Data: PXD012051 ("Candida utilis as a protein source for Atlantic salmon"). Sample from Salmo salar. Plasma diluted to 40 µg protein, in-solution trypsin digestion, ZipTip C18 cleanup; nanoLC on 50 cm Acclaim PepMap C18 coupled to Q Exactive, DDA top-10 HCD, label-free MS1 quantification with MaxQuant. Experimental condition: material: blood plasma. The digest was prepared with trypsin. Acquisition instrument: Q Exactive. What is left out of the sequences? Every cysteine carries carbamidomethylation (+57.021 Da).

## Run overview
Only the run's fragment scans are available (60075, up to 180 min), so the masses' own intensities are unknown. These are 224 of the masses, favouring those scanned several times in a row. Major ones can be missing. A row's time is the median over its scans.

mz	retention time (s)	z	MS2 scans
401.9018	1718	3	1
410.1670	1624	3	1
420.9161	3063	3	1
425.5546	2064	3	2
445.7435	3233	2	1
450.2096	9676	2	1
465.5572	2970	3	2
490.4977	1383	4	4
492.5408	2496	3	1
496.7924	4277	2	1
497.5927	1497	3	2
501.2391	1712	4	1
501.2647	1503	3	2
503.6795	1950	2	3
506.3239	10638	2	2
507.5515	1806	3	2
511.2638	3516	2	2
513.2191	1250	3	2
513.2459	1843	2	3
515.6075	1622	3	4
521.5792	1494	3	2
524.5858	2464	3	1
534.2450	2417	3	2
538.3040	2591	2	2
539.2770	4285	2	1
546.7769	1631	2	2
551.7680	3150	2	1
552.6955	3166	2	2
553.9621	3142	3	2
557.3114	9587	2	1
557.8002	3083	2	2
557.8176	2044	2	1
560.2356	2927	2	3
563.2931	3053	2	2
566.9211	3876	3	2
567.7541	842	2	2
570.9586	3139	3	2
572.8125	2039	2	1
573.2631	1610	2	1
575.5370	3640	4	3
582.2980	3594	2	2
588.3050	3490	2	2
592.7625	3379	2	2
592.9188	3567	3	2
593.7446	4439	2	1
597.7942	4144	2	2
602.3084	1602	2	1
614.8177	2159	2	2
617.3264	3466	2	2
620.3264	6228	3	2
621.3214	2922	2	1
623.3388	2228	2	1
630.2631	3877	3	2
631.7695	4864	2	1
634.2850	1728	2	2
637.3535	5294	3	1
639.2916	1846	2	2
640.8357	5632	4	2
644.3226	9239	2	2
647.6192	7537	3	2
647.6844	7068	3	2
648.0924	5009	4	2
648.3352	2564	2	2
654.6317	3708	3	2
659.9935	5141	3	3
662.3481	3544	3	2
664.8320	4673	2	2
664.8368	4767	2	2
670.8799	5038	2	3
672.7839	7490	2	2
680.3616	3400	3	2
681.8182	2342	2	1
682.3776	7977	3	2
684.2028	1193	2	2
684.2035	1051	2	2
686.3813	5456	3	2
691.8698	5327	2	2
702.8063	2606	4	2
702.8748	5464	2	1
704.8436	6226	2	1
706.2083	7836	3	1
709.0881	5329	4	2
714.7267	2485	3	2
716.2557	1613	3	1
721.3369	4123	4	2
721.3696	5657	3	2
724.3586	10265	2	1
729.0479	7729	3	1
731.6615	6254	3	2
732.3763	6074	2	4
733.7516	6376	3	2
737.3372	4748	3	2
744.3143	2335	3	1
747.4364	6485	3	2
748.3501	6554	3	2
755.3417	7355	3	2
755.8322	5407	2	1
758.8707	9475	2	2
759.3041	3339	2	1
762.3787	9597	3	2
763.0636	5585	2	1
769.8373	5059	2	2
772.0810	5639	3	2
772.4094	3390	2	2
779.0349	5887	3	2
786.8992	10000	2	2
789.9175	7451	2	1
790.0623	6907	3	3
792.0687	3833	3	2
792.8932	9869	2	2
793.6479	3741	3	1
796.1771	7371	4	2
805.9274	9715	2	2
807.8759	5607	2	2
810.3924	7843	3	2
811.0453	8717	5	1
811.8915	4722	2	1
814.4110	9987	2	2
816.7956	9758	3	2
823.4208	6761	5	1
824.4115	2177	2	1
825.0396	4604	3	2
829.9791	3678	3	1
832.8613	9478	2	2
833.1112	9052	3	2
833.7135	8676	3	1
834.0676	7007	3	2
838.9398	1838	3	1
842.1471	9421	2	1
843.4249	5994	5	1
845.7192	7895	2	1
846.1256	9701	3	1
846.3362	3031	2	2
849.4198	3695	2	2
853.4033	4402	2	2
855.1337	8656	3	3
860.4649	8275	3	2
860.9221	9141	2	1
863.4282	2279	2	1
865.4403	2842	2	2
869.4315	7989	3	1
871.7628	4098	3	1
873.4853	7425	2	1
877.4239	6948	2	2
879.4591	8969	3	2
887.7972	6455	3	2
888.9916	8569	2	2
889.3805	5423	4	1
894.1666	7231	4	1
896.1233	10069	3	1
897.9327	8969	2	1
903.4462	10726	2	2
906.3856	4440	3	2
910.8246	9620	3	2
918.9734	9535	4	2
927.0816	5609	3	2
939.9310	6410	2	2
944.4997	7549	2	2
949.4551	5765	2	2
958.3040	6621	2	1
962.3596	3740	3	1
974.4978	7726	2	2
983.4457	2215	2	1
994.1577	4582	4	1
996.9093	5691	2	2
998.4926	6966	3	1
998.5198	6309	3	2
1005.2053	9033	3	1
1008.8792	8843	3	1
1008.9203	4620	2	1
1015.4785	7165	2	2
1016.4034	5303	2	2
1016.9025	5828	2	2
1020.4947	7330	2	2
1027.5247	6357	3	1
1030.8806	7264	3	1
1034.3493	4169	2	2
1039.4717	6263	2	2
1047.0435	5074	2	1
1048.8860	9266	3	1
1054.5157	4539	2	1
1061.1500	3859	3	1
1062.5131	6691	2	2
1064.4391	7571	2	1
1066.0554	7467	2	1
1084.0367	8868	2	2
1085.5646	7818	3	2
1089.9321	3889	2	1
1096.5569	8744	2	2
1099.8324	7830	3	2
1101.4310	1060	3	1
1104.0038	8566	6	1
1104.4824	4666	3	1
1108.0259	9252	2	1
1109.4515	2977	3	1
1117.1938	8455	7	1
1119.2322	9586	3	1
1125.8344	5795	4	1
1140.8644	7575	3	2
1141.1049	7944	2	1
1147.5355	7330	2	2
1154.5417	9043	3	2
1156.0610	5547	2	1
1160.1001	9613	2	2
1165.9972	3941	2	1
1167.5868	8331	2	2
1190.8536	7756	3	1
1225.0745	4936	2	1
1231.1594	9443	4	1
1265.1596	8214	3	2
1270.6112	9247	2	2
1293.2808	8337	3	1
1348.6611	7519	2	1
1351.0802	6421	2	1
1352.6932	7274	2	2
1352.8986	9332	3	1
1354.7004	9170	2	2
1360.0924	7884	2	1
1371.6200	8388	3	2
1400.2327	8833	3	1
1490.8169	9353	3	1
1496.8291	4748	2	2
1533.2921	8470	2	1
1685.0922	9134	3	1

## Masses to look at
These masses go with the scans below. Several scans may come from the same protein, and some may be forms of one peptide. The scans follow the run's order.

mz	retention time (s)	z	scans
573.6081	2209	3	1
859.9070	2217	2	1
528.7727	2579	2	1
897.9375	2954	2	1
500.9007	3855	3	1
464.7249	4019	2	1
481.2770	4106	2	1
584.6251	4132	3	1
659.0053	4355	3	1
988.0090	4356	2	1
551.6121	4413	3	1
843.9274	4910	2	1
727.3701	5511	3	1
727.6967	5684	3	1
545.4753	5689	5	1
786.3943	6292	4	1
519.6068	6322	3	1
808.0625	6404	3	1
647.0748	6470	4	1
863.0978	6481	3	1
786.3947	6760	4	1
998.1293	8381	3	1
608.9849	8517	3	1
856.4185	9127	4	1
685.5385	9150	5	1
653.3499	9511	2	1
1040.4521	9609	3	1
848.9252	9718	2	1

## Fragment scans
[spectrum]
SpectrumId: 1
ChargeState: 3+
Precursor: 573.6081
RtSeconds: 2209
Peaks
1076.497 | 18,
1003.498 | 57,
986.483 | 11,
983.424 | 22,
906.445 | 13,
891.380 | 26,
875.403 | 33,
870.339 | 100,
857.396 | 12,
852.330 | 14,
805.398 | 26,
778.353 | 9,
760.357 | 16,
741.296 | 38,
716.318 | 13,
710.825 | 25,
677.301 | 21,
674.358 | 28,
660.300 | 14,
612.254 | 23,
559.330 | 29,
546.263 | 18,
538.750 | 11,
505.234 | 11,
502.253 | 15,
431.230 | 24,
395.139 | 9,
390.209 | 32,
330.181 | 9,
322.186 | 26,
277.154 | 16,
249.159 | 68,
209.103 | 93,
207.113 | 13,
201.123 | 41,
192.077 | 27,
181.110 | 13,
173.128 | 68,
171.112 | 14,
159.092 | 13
Peak labels:
mz,ion
559.33,y4
674.36,y5
805.40,y6
906.45,y7
1003.50,y8
502.25,y8²⁺
209.10,b2
322.19,b3
716.32,b6
181.11,a2
395.14,internal SFC
Best match: AHISFCPTMDQQRK
Chance of being right: 99%
Next best: none close
From: Inter-alpha-trypsin inhibitor heavy chain H3 (LOC106565822, A0A1S3LD30)
Looks chimeric with: YLEENYCR, 2+, precursor 573.75. Ions: b2 277.15, y4 612.25, y5 741.30, y6 870.34, y7 983.42

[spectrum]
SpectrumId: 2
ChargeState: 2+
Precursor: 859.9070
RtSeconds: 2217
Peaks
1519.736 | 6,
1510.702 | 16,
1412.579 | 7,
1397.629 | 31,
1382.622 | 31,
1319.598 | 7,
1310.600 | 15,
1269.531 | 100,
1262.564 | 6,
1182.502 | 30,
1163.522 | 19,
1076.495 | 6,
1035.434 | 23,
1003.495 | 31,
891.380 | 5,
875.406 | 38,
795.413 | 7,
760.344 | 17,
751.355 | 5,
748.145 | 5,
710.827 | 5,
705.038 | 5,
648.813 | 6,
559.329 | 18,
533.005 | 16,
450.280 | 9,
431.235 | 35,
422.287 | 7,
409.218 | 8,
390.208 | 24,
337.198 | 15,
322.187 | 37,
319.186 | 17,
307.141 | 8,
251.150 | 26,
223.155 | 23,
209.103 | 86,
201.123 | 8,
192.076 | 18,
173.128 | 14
The same neutral mass as scan 1, at another charge and at about the same time. Shared peaks include scan 1's b2, b3, y4 and y8.
Peak labels:
mz,ion
559.33,y4
1003.50,y8
1163.52,y9
1310.60,y10
1397.63,y11
1510.70,y12
209.10,b2
322.19,b3
409.22,b4
Best match: AHISFCPTMDQQRK
Chance of being right: 60%
Next best: KAHISFCPTMDQQR (30%)
Another sequence also explains some of the peaks.
From: Inter-alpha-trypsin inhibitor heavy chain H3 (LOC106565822, A0A1S3LD30), if the peptide is right

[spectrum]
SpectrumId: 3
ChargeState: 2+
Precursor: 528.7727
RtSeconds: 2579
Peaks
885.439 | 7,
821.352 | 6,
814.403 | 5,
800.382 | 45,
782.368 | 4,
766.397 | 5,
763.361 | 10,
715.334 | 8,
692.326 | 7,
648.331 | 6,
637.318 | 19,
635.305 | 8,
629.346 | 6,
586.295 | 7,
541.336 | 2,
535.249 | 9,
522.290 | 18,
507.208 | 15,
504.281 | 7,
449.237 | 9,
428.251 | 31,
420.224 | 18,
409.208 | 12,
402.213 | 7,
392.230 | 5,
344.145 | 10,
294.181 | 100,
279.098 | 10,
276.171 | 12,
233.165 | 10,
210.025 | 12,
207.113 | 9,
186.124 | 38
Peak labels:
mz,ion
294.18,y2
409.21,y3
522.29,y4
637.32,y5
800.38,y6
420.22,b4
535.25,b5
648.33,b6
763.36,b7
276.17,y2-H2O
504.28,y4-H2O
782.37,y6-H2O
402.21,b4-H2O
392.23,a4
186.12,internal GK
279.10,internal YD
344.15,internal DLD
507.21,internal YDLD
Best match: AGKYDLDFK
Chance of being right: 99%
Next best: none close
From: Beta-enolase (ENO3, B5DGQ7)

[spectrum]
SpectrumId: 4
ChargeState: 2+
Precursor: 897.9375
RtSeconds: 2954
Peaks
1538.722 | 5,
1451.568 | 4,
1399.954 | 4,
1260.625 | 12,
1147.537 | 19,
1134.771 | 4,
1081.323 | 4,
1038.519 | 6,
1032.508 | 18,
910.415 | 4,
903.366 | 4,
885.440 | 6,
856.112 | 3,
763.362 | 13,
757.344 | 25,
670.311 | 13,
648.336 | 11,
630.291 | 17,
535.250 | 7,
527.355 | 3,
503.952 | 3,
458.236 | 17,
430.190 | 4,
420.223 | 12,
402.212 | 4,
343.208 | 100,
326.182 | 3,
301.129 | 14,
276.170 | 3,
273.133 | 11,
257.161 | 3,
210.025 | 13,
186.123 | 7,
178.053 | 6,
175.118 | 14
Against scan 3, this peptide measures about 738.33 Da heavier. The peaks in common include that scan's b4, b5, b6 and b7. Shifted by that mass: scan 3's y2 to 1032.51 (y9 here), y3 to 1147.54 (y10 here), y4 to 1260.63 (y11 here), y6 to 1538.72 (y13 here).
Peak labels:
mz,ion
175.12,y1
343.21,y3
458.24,y4
670.31,y6
757.34,y7
885.44,y8
1032.51,y9
1147.54,y10
1260.63,y11
1538.72,y13
257.16,b3
420.22,b4
535.25,b5
648.34,b6
763.36,b7
1038.52,b9
326.18,y3-NH3
402.21,b4-H2O
186.12,internal GK
276.17,internal FK
Best match: AGKYDLDFKSPDDPAR
Chance of being right: 99%
Next best: none close
From: Beta-enolase (ENO3, B5DGQ7)

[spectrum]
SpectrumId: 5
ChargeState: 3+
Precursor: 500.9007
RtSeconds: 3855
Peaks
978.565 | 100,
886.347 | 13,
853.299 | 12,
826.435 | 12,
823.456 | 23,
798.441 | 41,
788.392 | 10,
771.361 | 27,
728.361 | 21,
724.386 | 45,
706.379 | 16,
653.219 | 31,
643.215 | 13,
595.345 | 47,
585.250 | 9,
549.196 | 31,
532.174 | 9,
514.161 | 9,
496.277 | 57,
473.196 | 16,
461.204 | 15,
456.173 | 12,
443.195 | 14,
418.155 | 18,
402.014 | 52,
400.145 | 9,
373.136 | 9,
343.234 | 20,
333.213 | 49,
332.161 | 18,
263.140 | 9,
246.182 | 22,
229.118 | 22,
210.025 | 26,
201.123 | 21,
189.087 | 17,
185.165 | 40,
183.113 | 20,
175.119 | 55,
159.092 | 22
Peak labels:
mz,ion
246.18,y2
333.21,y3
496.28,y4
595.35,y5
724.39,y6
823.46,y7
189.09,b2
418.16,b4
549.20,b5
706.38,y6-H2O
400.15,b4-H2O
532.17,b5-NH3
Best match: STDNMEVEVYSVK
Chance of being right: 99%
Next best: none close
From: Inter-alpha-trypsin inhibitor heavy chain H3 (LOC106565822, A0A1S3LD30)

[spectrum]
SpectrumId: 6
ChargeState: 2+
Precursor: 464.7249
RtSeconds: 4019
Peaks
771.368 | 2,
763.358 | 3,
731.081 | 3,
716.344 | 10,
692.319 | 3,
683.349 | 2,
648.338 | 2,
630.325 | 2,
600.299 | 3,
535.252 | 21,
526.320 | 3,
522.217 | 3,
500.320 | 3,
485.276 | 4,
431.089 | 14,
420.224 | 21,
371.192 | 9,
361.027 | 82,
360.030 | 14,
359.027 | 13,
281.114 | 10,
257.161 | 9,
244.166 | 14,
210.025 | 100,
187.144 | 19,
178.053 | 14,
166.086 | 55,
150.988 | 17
Against scan 3, this peptide measures about 128.10 Da lighter. The peaks in common include scan 3's b4, b5, b6 and b7. Moved by the same mass: that scan's y2 to 166.09 (y1 here), y3 to 281.11 (y2 here).
Peak labels:
mz,ion
166.09,y1
281.11,y2
257.16,b3
420.22,b4
535.25,b5
648.34,b6
763.36,b7
630.33,b6-H2O
Best match: AGKYDLDF
Chance of being right: 99%
Next best: none close
From: Beta-enolase (ENO3, B5DGQ7)

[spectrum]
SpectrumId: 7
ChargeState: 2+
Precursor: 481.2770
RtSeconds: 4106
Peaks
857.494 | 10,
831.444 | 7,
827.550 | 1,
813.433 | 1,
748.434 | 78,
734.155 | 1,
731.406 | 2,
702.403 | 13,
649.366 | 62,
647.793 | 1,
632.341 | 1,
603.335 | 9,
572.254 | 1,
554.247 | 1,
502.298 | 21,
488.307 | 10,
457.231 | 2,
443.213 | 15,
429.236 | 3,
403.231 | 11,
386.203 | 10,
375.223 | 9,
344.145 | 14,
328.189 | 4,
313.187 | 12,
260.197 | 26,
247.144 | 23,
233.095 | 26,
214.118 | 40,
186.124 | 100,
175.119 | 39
Peak labels:
mz,ion
175.12,y1
403.23,y3
502.30,y4
649.37,y5
748.43,y6
214.12,b2
313.19,b3
386.20,y3-NH3
632.34,y5-NH3
731.41,y6-NH3
186.12,a2
247.14,internal VF
328.19,internal VID
Best match: NVVFVIDR
Chance of being right: 99%
Next best: none close
From: Inter-alpha-trypsin inhibitor heavy chain H3 (LOC106565822, A0A1S3LD30)

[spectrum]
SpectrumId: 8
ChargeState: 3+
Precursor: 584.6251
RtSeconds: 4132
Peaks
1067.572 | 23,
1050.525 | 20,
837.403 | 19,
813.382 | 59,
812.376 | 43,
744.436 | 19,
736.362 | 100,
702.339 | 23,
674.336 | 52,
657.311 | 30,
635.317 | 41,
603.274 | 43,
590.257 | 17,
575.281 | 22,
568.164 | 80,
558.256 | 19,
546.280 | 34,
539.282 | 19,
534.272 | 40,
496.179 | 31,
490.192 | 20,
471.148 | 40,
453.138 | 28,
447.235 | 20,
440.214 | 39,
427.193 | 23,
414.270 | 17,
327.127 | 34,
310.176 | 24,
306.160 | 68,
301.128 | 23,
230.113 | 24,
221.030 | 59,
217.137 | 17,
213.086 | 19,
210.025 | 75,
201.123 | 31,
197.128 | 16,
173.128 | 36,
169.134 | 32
Peak labels:
mz,ion
310.18,y2
447.24,y3
534.27,y4
635.32,y5
736.36,y6
1050.53,y9
490.19,b4
603.27,b5
702.34,b6
575.28,a5
327.13,internal PDN
427.19,internal TTSH
440.21,internal PDNL
539.28,internal PDNLV
Best match: YPDNLVNSLTTSHYK
Chance of being right: 99%
Next best: none close
From: Inter-alpha-trypsin inhibitor heavy chain H3 (LOC106565822, A0A1S3LD30)

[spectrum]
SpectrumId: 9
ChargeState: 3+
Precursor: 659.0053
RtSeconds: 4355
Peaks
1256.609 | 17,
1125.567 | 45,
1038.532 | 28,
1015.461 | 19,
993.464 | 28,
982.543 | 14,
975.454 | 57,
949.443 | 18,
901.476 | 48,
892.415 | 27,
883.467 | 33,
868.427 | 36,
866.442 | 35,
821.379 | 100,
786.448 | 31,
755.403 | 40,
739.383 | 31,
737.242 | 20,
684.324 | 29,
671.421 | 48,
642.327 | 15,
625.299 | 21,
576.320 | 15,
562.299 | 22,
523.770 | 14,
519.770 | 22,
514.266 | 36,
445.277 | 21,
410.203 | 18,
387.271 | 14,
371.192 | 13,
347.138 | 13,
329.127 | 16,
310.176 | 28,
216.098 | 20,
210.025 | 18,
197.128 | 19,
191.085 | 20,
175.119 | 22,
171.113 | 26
Peak labels:
mz,ion
310.18,y2
514.27,y4
642.33,y5
755.40,y6
883.47,y7
982.54,y8
562.30,b4
821.38,b7
892.42,b8
993.46,b9
625.30,y5-NH3
866.44,y7-NH3
975.45,b9-H2O
Best match: RIYEGSDATVQLQGFYK
Chance of being right: 99%
Next best: none close
From: Inter-alpha-trypsin inhibitor heavy chain H3 (LOC106565822, A0A1S3LD30)
Looks chimeric with: VAM(ox)MEYMAQVK, 2+, precursor 658.81. Ions: b2 171.11, y4 445.28, y5 576.32, y6 739.38, y7 868.43

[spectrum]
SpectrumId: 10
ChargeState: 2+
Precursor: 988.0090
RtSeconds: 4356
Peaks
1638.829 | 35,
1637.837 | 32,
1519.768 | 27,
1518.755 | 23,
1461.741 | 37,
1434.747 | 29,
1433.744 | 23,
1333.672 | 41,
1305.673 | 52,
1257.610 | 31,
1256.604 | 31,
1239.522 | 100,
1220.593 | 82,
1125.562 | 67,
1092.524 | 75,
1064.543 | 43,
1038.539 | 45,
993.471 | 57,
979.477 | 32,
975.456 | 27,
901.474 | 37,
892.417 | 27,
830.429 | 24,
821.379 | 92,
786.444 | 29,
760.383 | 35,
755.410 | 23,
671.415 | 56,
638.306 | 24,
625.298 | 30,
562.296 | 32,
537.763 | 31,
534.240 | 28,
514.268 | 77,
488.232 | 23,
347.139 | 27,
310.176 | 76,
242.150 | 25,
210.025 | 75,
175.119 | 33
Same neutral mass as scan 9, in a different charge state and at about the same time. The peaks in common include that scan's b4, b7, b8, b9, y2, y4 and y6.
Peak labels:
mz,ion
310.18,y2
514.27,y4
755.41,y6
562.30,b4
821.38,b7
892.42,b8
993.47,b9
1092.52,b10
1220.59,b11
1333.67,b12
1461.74,b13
1518.76,b14
625.30,y5-NH3
975.46,b9-H2O
488.23,b9-H2O²⁺
537.76,b10-H2O²⁺
1064.54,a10
1305.67,a12
1433.74,a13
979.48,precursor-NH3²⁺
242.15,internal QL
1434.75,a13 M+1
1519.77,b14 M+1
Best match: RIYEGSDATVQLQGFYK
Chance of being right: 90%
Next best: none close
From: Inter-alpha-trypsin inhibitor heavy chain H3 (LOC106565822, A0A1S3LD30)

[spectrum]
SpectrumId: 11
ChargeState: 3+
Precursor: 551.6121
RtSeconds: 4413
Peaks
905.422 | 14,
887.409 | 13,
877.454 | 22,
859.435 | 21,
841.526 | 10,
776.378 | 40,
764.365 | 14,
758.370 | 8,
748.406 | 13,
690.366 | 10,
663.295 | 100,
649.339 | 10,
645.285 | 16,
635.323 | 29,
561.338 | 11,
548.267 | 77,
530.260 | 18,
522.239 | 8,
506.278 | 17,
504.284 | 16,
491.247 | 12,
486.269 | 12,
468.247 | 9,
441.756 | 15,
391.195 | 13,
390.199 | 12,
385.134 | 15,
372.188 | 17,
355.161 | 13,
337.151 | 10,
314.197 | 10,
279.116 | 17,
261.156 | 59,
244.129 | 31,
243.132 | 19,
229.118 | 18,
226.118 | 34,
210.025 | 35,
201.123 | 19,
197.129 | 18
Peak labels:
mz,ion
261.16,y2
390.20,y3
491.25,y4
548.27,y5
663.30,y6
776.38,y7
905.42,y8
229.12,b2
504.28,b4
635.32,b5
748.41,b6
877.45,b7
244.13,y2-NH3
372.19,y3-H2O
530.26,y5-H2O
645.29,y6-H2O
758.37,y7-H2O
887.41,y8-H2O
486.27,b4-H2O
859.44,b7-H2O
201.12,a2
243.13,internal LE
279.12,internal FM
391.20,internal DKF
522.24,internal DKFM
Best match: IDKFMLELDGTENK
Chance of being right: 99%
Next best: none close
From: a variant or close relative of Beta-enolase (ENO3, B5DGQ7)

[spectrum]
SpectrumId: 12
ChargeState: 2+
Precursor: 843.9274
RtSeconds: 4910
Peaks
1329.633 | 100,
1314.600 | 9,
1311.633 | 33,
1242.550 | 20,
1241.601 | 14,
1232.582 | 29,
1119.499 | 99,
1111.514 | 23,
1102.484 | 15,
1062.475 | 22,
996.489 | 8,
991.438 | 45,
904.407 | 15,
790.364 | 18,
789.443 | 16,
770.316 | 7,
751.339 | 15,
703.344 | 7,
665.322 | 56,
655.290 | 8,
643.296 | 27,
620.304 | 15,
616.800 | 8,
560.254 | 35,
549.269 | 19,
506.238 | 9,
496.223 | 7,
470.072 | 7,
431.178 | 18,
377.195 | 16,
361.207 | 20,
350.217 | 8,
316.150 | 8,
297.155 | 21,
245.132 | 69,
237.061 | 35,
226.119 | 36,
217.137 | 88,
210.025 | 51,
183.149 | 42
Peak labels:
mz,ion
377.20,y3
506.24,y4
643.30,y5
790.36,y6
904.41,y7
991.44,y8
496.22,y8²⁺
1062.48,y9
1119.50,y10
560.25,y10²⁺
1232.58,y11
616.80,y11²⁺
1329.63,y12
665.32,y12²⁺
245.13,b2
1311.63,y12-H2O
217.14,a2
Best match: MILPIGASNFHEAMR
Chance of being right: 99%
Next best: none close
From: Beta-enolase (ENO3, B5DGQ7)

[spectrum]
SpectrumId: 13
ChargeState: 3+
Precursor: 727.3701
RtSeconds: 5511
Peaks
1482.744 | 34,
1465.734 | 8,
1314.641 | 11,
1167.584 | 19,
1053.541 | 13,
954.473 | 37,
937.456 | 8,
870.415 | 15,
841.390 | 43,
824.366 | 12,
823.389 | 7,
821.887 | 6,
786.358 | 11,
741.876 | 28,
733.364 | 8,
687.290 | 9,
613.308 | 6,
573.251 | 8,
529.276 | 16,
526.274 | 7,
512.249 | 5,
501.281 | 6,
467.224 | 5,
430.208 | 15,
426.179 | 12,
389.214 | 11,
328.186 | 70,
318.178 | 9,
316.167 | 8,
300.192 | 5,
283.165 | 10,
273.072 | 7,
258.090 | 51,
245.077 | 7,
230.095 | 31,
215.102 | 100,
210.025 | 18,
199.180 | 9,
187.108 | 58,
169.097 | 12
Peak labels:
mz,ion
318.18,y3
389.21,y4
526.27,y5
613.31,y6
841.39,y9
954.47,y10
1053.54,y11
1167.58,y12
1314.64,y13
1482.74,y15
741.88,y15²⁺
821.89,y16²⁺
870.42,y17²⁺
215.10,b2
328.19,b3
824.37,y9-NH3
937.46,y10-NH3
733.36,y15-NH3²⁺
187.11,a2
300.19,a3
169.10,internal PA
230.10,internal PC-CO
258.09,internal PC
316.17,internal PAF
426.18,internal PCPA
430.21,internal PAFN
529.28,internal PAFNV
573.25,internal PCPAF
687.29,internal PCPAFN
Best match: DVILPCPAFNVINGGSHAGNK
Chance of being right: 99%
Next best: none close
From: Beta-enolase (ENO3, B5DGQ7)

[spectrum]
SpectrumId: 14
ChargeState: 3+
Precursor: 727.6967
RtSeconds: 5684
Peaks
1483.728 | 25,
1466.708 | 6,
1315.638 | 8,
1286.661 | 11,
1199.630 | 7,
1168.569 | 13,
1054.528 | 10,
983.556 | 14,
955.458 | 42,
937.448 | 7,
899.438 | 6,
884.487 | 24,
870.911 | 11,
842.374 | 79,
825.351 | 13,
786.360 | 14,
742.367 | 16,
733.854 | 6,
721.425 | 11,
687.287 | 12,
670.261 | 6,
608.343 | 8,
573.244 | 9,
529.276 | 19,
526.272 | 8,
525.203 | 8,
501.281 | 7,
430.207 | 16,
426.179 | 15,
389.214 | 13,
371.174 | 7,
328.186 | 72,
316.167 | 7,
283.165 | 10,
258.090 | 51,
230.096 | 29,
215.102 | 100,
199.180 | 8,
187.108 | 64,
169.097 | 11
Relative to scan 13, the neutral mass is about 0.98 Da heavier. Recurring here: that scan's b2, b3, y4 and y5. Shifted by that mass: that scan's y9 to 842.37, y10 to 955.46, y11 to 1054.53, y12 to 1168.57, y13 to 1315.64.
Peak labels:
mz,ion
389.21,y4
526.27,y5
842.37,y9
955.46,y10
1054.53,y11
1168.57,y12
1315.64,y13
1483.73,y15
742.37,y15²⁺
870.91,y17²⁺
215.10,b2
328.19,b3
825.35,y9-NH3
937.45,y10-H2O
1466.71,y15-NH3
733.85,y15-NH3²⁺
187.11,a2
169.10,internal PA
230.10,internal PC-CO
258.09,internal PC
316.17,internal PAF
371.17,internal LPC
426.18,internal PCPA
430.21,internal PAFN
529.28,internal PAFNV
573.24,internal PCPAF
687.29,internal PCPAFN
Best match: DVILPCPAFNVIN(deam)GGSHAGNK
Chance of being right: 80%
Next best: anything else (20%)
From: Beta-enolase (ENO3, B5DGQ7), if the peptide is right

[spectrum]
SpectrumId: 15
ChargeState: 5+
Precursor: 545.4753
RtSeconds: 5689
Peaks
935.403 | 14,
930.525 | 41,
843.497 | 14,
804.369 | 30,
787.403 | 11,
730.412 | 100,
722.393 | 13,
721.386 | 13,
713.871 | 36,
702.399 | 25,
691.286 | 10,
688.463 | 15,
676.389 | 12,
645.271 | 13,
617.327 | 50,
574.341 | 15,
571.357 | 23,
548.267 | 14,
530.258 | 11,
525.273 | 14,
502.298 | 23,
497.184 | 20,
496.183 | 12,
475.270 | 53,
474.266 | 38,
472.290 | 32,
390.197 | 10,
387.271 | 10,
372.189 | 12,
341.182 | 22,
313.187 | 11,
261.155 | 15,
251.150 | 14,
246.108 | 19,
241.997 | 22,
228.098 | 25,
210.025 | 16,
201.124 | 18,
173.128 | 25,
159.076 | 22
Peak labels:
mz,ion
261.16,y2
390.20,y3
548.27,y5
713.87,b12²⁺
787.40,b13²⁺
525.27,b13³⁺
372.19,y3-H2O
530.26,y5-H2O
Best match: KFSVVDQEKIDHFMLELDGTENK selected as M+1
Chance of being right: 60%
Next best: anything else (40%)
From: Beta-enolase (ENO3, B5DGQ7), if the peptide is right

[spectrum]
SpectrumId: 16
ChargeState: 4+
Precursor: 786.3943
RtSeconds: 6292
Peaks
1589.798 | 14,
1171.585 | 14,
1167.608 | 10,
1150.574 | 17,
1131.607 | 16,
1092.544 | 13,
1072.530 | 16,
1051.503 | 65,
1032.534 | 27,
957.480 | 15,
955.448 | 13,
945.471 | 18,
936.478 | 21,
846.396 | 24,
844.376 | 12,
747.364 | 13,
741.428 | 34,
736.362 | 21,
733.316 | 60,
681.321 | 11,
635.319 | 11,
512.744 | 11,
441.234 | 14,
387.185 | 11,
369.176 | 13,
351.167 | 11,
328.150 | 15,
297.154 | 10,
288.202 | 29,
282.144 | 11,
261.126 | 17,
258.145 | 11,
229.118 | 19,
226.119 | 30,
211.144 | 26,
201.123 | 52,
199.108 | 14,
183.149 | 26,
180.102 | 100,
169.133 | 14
Peak labels:
mz,ion
635.32,y5
736.36,y6
936.48,y8
1051.50,y9
351.17,y9³⁺
1150.57,y10
1589.80,y14
945.47,y16²⁺
229.12,b2
387.19,b4
282.14,b3-H2O
369.18,b4-H2O
201.12,a2
258.15,internal VAS
Best match: EVASPLLSEVDLHYPDNLVN(deam)SLTTSHYK
Chance of being right: 90%
Next best: none close
From: Inter-alpha-trypsin inhibitor heavy chain H3 (LOC106565822, A0A1S3LD30)

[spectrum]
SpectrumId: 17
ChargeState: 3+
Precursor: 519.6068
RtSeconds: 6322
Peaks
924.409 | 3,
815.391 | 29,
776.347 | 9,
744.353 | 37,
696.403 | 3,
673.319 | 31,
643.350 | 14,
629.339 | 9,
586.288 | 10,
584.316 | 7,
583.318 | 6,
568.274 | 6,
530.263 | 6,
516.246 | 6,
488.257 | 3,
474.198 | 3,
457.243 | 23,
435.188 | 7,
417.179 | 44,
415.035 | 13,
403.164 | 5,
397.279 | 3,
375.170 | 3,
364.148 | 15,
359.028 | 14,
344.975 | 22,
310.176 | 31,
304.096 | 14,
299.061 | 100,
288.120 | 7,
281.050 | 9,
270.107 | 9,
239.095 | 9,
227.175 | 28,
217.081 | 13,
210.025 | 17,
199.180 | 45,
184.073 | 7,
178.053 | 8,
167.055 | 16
Peak labels:
mz,ion
310.18,y2
457.24,y3
586.29,y4
673.32,y5
744.35,y6
815.39,y7
227.18,b2
397.28,b4
643.35,b6
568.27,y4-H2O
199.18,a2
270.11,internal ASE-H2O
288.12,internal ASE
304.10,internal GMD
364.15,internal SEF
403.16,internal GMDV
417.18,internal IGMD
435.19,internal ASEF
Best match: IIIGMDVAASEFYK
Chance of being right: 99%
Next best: none close
From: Beta-enolase (ENO3, B5DGQ7)

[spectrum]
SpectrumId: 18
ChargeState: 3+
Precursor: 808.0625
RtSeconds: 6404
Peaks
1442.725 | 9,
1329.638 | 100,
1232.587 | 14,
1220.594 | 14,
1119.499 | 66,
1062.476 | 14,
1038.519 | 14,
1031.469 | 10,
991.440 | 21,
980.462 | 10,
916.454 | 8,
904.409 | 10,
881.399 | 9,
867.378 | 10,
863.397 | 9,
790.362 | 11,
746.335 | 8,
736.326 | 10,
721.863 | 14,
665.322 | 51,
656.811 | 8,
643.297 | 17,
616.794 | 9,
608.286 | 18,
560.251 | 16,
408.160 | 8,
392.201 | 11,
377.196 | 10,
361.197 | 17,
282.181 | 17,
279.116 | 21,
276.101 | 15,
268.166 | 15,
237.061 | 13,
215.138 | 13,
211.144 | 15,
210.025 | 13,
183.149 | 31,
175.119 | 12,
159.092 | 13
Compared with scan 12, the neutral mass is about 735.33 Da heavier. Shared peaks include that scan's y8, y9, y10, y10²⁺, y11, y11²⁺, y12 and y12²⁺. Moved by the same mass: scan 12's b2 to 980.46 (b8 here).
Peak labels:
mz,ion
175.12,y1
377.20,y3
643.30,y5
790.36,y6
904.41,y7
991.44,y8
1062.48,y9
1119.50,y10
560.25,y10²⁺
1232.59,y11
616.79,y11²⁺
1329.64,y12
665.32,y12²⁺
1442.73,y13
721.86,y13²⁺
736.33,b6
867.38,b7
980.46,b8
608.29,y11-NH3²⁺
656.81,y12-NH3²⁺
268.17,b3-CH4SO
916.45,b8-CH4SO
183.15,internal LP-CO
211.14,internal LP
276.10,internal M(ox)Q
279.12,internal FM
392.20,internal FMI
408.16,internal EFM
Best match: LAM(ox)QEFMILPIGASNFHEAMR
Chance of being right: 90%
Next best: LAMQEFM(ox)ILPIGASNFHEAMR (10%)
The fragments leave the site open.
From: Beta-enolase (ENO3, B5DGQ7)

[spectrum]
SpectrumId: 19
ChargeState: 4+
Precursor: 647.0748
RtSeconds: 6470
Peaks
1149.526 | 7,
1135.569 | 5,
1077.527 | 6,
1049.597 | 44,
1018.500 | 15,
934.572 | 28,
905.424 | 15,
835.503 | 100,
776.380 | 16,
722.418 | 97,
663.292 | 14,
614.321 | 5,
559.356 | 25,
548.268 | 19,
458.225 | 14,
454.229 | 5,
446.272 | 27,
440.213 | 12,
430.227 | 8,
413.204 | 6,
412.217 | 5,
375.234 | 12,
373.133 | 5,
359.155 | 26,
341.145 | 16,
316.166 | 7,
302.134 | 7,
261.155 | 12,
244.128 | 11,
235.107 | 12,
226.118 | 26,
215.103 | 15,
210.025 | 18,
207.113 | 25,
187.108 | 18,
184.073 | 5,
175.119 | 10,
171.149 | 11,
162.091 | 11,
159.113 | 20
Compared with scan 11, this peptide measures about 932.46 Da heavier. Shared peaks include that scan's y2, y6, y7 and y8.
Peak labels:
mz,ion
261.16,y2
663.29,y6
776.38,y7
905.42,y8
1018.50,y9
1149.53,y10
235.11,b2
548.27,b5
244.13,y2-NH3
316.17,b3-H2O
458.23,b8-H2O²⁺
207.11,a2
373.13,internal DQE
Best match: FSVVDQEKIDKFMLELDGTENK
Chance of being right: 90%
Next best: none close
From: a variant or close relative of Beta-enolase (ENO3, B5DGQ7)
Looks chimeric with: GSVDVLYLALSR, 2+, precursor 646.86. Ions: y1 175.12, b4 359.16, y3 375.23, y4 446.27, y5 559.36, y6 722.42, y7 835.50, y8 934.57, y9 1049.60

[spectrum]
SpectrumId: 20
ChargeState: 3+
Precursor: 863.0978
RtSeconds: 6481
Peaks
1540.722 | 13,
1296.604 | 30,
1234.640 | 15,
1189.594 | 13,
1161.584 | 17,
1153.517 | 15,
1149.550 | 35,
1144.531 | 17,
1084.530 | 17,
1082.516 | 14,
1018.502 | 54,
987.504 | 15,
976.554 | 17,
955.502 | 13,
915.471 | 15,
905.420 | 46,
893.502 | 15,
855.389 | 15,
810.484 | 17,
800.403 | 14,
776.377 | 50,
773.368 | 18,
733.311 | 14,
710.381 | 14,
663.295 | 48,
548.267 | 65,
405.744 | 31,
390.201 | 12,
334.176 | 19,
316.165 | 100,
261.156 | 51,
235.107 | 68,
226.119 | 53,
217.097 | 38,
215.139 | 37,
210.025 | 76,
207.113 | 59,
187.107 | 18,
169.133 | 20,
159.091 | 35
Peak labels:
mz,ion
261.16,y2
390.20,y3
663.30,y6
776.38,y7
905.42,y8
1018.50,y9
1149.55,y10
1296.60,y11
235.11,b2
334.18,b3
548.27,b5
1161.58,b10
217.10,b2-H2O
316.17,b3-H2O
207.11,a2
187.11,internal SV
Best match: FSVVDQEKIDKFMLELDGTENK selected as M+2
Chance of being right: 99%
Next best: none close
From: a variant or close relative of Beta-enolase (ENO3, B5DGQ7)

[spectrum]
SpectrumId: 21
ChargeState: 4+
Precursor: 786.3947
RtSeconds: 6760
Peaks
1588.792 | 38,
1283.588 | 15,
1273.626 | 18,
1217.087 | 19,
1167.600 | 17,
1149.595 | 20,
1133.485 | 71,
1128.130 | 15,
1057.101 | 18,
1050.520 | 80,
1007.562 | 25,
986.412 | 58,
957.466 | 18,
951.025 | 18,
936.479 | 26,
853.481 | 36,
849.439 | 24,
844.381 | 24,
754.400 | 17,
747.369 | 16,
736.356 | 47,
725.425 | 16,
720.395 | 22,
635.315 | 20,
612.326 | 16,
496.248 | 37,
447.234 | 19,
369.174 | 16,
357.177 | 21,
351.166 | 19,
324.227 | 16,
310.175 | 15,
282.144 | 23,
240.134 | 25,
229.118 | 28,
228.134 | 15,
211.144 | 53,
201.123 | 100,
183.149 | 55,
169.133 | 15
Peak labels:
mz,ion
310.18,y2
447.23,y3
635.32,y5
736.36,y6
849.44,y7
936.48,y8
1050.52,y9
1149.60,y10
1217.09,y21²⁺
1273.63,y22²⁺
229.12,b2
282.14,b3-H2O
369.17,b4-H2O
201.12,a2
324.23,internal PLL
Best match: EVASPLLSEVDLHYPDN(deam)LVNSLTTSHYK
Chance of being right: 30%
Next best: anything else (70%)
From: Inter-alpha-trypsin inhibitor heavy chain H3 (LOC106565822, A0A1S3LD30), if the peptide is right

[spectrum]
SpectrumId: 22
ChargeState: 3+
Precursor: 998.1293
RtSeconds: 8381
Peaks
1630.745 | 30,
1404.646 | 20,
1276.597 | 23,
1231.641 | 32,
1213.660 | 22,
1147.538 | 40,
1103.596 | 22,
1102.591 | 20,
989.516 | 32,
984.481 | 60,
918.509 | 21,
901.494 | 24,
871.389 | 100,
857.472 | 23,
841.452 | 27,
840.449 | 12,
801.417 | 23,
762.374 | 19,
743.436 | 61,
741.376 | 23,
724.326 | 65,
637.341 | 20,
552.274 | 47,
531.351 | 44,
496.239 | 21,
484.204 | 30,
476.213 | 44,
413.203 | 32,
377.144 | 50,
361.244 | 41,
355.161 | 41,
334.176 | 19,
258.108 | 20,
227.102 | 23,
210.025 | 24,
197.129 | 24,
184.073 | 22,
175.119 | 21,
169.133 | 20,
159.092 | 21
Peak labels:
mz,ion
175.12,y1
552.27,y4
724.33,y6
871.39,y7
984.48,y8
1147.54,y9
1276.60,y10
1404.65,y11
1630.75,y13
355.16,internal PEQ
484.20,internal PEQE
159.09,Imm-W
Best match: GQASAQEWDILYPEQEYIFGDFTER
Chance of being right: 90%
Next best: none close
From: Inter-alpha-trypsin inhibitor heavy chain H3 (LOC106565822, A0A1S3LD30)

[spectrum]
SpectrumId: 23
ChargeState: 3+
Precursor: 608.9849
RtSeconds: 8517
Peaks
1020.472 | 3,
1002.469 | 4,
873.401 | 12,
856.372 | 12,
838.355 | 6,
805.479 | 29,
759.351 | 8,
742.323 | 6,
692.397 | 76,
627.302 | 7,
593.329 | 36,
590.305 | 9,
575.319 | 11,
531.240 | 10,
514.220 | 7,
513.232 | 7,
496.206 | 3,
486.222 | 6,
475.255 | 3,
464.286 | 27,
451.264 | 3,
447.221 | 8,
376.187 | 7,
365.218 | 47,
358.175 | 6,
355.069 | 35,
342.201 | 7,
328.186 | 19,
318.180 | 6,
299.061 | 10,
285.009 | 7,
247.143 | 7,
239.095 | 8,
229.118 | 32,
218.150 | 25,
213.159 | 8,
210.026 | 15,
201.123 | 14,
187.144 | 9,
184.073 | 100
Peak labels:
mz,ion
218.15,y2
365.22,y3
464.29,y4
593.33,y5
692.40,y6
805.48,y7
531.24,b5
759.35,b7
873.40,b8
1020.47,b9
201.12,y2-NH3
575.32,y5-H2O
513.23,b5-H2O
627.30,b6-NH3
742.32,b7-NH3
856.37,b8-NH3
187.14,a2
213.16,internal LV
229.12,internal LD
247.14,internal VF
318.18,internal VFA
328.19,internal VEV
342.20,internal LVE
358.18,internal EVF-H2O
376.19,internal EVF
447.22,internal EVFA
475.26,internal VEVF
Best match: LTDNSLDNFLVEVFAK
Chance of being right: 99%
Next best: none close
From: Inter-alpha-trypsin inhibitor heavy chain H3 (LOC106565822, A0A1S3LD30)

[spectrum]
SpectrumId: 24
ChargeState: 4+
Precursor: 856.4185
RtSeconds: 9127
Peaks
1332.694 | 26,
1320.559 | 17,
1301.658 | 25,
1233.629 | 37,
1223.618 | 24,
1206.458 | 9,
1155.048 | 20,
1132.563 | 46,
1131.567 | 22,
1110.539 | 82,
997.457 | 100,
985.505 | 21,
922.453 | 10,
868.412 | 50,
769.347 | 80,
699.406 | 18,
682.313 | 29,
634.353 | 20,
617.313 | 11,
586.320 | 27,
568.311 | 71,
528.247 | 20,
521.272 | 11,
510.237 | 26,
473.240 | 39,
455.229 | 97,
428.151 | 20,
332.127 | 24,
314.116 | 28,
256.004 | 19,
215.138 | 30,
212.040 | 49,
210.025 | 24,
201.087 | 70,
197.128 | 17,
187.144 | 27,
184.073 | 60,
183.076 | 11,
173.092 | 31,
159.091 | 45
Peak labels:
mz,ion
521.27,y4
634.35,y5
985.51,y8
1132.56,y9
1233.63,y10
617.31,y10²⁺
1332.69,y11
1155.05,y19²⁺
201.09,b2
332.13,b3
183.08,b2-H2O
314.12,b3-H2O
528.25,b5-H2O
173.09,a2
159.09,Imm-W
Best match: EAMLTILNDLHEDDYFGIVTFDHVISTWK
Chance of being right: 90%
Next best: none close
From: Inter-alpha-trypsin inhibitor heavy chain H3 (LOC106565822, A0A1S3LD30)

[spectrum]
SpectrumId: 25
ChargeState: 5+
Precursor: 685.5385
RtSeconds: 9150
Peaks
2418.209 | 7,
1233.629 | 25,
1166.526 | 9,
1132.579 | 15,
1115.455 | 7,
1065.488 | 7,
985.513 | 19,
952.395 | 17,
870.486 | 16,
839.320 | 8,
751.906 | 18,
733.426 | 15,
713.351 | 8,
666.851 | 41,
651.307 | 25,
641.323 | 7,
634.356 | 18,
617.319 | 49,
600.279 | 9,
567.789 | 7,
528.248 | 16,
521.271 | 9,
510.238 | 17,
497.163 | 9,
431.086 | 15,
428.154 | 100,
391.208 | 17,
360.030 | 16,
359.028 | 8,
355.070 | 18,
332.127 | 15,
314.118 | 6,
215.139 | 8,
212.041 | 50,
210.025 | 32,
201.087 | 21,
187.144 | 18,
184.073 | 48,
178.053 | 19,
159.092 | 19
Peak labels:
mz,ion
521.27,y4
634.36,y5
733.43,y6
870.49,y7
985.51,y8
1132.58,y9
1233.63,y10
617.32,y10²⁺
666.85,y11²⁺
751.91,y13²⁺
201.09,b2
332.13,b3
314.12,b3-H2O
528.25,b5-H2O
497.16,internal HEDD
159.09,Imm-W
Best match: EAMLTILNDLHEDDYFGIVTFDHVISTWK selected as M+1
Chance of being right: 85%
Next best: anything else (15%)
From: Inter-alpha-trypsin inhibitor heavy chain H3 (LOC106565822, A0A1S3LD30)

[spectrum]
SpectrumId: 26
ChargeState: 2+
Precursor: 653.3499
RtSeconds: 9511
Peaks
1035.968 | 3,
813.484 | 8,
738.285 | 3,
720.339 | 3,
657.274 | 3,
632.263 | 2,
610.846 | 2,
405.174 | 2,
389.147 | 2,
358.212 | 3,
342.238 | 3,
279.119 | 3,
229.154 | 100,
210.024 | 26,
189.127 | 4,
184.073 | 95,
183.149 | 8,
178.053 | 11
Peak labels:
mz,ion
229.15,y2
342.24,y3
720.34,b6
389.15,internal MQE
405.17,internal QEF
Best match: LAMQEFMILPI
Chance of being right: 80%
Next best: anything else (20%)
From: Beta-enolase (ENO3, B5DGQ7), if the peptide is right

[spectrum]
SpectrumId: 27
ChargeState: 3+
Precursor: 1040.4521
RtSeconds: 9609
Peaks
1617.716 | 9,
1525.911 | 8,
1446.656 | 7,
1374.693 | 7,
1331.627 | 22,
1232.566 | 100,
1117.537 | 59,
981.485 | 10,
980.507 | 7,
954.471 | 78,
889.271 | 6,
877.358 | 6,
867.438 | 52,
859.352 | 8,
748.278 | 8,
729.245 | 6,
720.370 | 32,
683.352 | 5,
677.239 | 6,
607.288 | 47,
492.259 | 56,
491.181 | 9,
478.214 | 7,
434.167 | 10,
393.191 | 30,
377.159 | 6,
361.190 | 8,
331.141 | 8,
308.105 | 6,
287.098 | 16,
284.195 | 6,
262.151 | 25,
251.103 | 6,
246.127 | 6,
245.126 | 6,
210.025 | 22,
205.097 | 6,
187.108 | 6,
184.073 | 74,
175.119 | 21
Peak labels:
mz,ion
175.12,y1
262.15,y2
393.19,y3
492.26,y4
607.29,y5
720.37,y6
867.44,y7
954.47,y8
1117.54,y9
1232.57,y10
1331.63,y11
1446.66,y12
1617.72,y14
677.24,b7
877.36,b9
245.13,y2-NH3
205.10,internal GF
251.10,internal YS
287.10,internal GND
308.11,internal FC
331.14,internal CLG
434.17,internal FGND
478.21,internal FCLG
Best match: DAMGGNMSLFCLGFGNDVDYSFLDVMSR selected as M+1
Chance of being right: 98%
Next best: none close
From: Inter-alpha-trypsin inhibitor heavy chain H3 (LOC106565822, A0A1S3LD30)

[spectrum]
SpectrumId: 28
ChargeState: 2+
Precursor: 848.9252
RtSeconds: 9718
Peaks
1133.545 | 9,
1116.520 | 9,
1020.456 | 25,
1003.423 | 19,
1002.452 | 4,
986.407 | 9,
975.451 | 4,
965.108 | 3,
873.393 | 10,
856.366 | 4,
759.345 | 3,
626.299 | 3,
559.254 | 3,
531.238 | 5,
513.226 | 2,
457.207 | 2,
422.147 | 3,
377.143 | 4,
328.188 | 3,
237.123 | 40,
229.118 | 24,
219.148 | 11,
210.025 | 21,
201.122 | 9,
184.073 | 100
Relative to scan 23, this peptide measures about 128.10 Da lighter. The peaks in common include scan 23's b5, b7, b8 and b9. Shifted by that mass: scan 23's y3 to 237.12 (y2 here).
Peak labels:
mz,ion
237.12,y2
531.24,b5
759.35,b7
873.39,b8
1020.46,b9
1133.55,b10
513.23,b5-H2O
856.37,b8-NH3
1002.45,b9-H2O
1003.42,b9-NH3
1116.52,b10-NH3
328.19,internal VEV
377.14,internal DNF
Best match: LTDNSLDNFLVEVFA
Chance of being right: 90%
Next best: none close
From: Inter-alpha-trypsin inhibitor heavy chain H3 (LOC106565822, A0A1S3LD30)

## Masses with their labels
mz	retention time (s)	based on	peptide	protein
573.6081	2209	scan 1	AHISFCPTMDQQRK	Inter-alpha-trypsin inhibitor heavy chain H3 (A0A1S3LD30)
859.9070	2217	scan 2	AHISFCPTMDQQRK (uncertain)	Inter-alpha-trypsin inhibitor heavy chain H3 (A0A1S3LD30), if the peptide is right
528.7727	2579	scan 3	AGKYDLDFK	ENO3
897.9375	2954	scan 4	AGKYDLDFKSPDDPAR	ENO3
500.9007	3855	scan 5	STDNMEVEVYSVK	Inter-alpha-trypsin inhibitor heavy chain H3 (A0A1S3LD30)
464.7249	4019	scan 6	AGKYDLDF	ENO3
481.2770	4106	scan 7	NVVFVIDR	Inter-alpha-trypsin inhibitor heavy chain H3 (A0A1S3LD30)
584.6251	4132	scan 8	YPDNLVNSLTTSHYK	Inter-alpha-trypsin inhibitor heavy chain H3 (A0A1S3LD30)
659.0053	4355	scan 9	RIYEGSDATVQLQGFYK	Inter-alpha-trypsin inhibitor heavy chain H3 (A0A1S3LD30)
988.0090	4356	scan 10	RIYEGSDATVQLQGFYK	Inter-alpha-trypsin inhibitor heavy chain H3 (A0A1S3LD30)
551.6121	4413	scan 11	IDKFMLELDGTENK	a variant or close relative of ENO3
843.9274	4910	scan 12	MILPIGASNFHEAMR	ENO3
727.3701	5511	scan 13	DVILPCPAFNVINGGSHAGNK	ENO3
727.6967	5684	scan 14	DVILPCPAFNVIN(deam)GGSHAGNK (uncertain)	ENO3, if the peptide is right
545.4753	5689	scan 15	KFSVVDQEKIDHFMLELDGTENK selected as M+1 (uncertain)	ENO3, if the peptide is right
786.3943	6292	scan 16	EVASPLLSEVDLHYPDNLVN(deam)SLTTSHYK	Inter-alpha-trypsin inhibitor heavy chain H3 (A0A1S3LD30)
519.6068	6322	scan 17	IIIGMDVAASEFYK	ENO3
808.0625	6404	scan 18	LAM(ox)QEFMILPIGASNFHEAMR (site uncertain)	ENO3
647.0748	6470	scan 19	FSVVDQEKIDKFMLELDGTENK	a variant or close relative of ENO3
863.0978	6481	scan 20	FSVVDQEKIDKFMLELDGTENK selected as M+2	a variant or close relative of ENO3
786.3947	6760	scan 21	EVASPLLSEVDLHYPDN(deam)LVNSLTTSHYK (only a guess)	Inter-alpha-trypsin inhibitor heavy chain H3 (A0A1S3LD30), if the peptide is right
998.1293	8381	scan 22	GQASAQEWDILYPEQEYIFGDFTER	Inter-alpha-trypsin inhibitor heavy chain H3 (A0A1S3LD30)
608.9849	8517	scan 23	LTDNSLDNFLVEVFAK	Inter-alpha-trypsin inhibitor heavy chain H3 (A0A1S3LD30)
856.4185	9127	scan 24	EAMLTILNDLHEDDYFGIVTFDHVISTWK	Inter-alpha-trypsin inhibitor heavy chain H3 (A0A1S3LD30)
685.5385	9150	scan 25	EAMLTILNDLHEDDYFGIVTFDHVISTWK selected as M+1	Inter-alpha-trypsin inhibitor heavy chain H3 (A0A1S3LD30)
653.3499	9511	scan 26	LAMQEFMILPI (uncertain)	ENO3, if the peptide is right
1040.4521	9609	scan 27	DAMGGNMSLFCLGFGNDVDYSFLDVMSR selected as M+1	Inter-alpha-trypsin inhibitor heavy chain H3 (A0A1S3LD30)
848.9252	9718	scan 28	LTDNSLDNFLVEVFA	Inter-alpha-trypsin inhibitor heavy chain H3 (A0A1S3LD30)

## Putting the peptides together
- Scans 1, 5, 7, 8, 9, 10, 16, 22, 23, 24, 25, 27 and 28: 11 peptides of Inter-alpha-trypsin inhibitor heavy chain H3 (LOC106565822, A0A1S3LD30). These scans cover residues 47-59, 231-244, 294-301, 315-343, 424-451, 459-503, 517-532 and 542-566 of its 909 residues. Scans 2 and 21 may belong here too.
- Scans 3, 4, 6, 11, 12, 13, 17, 18, 19 and 20: 9 peptides of Beta-enolase (ENO3, B5DGQ7) or of its close relatives. Scans 14, 15 and 26 may belong here too.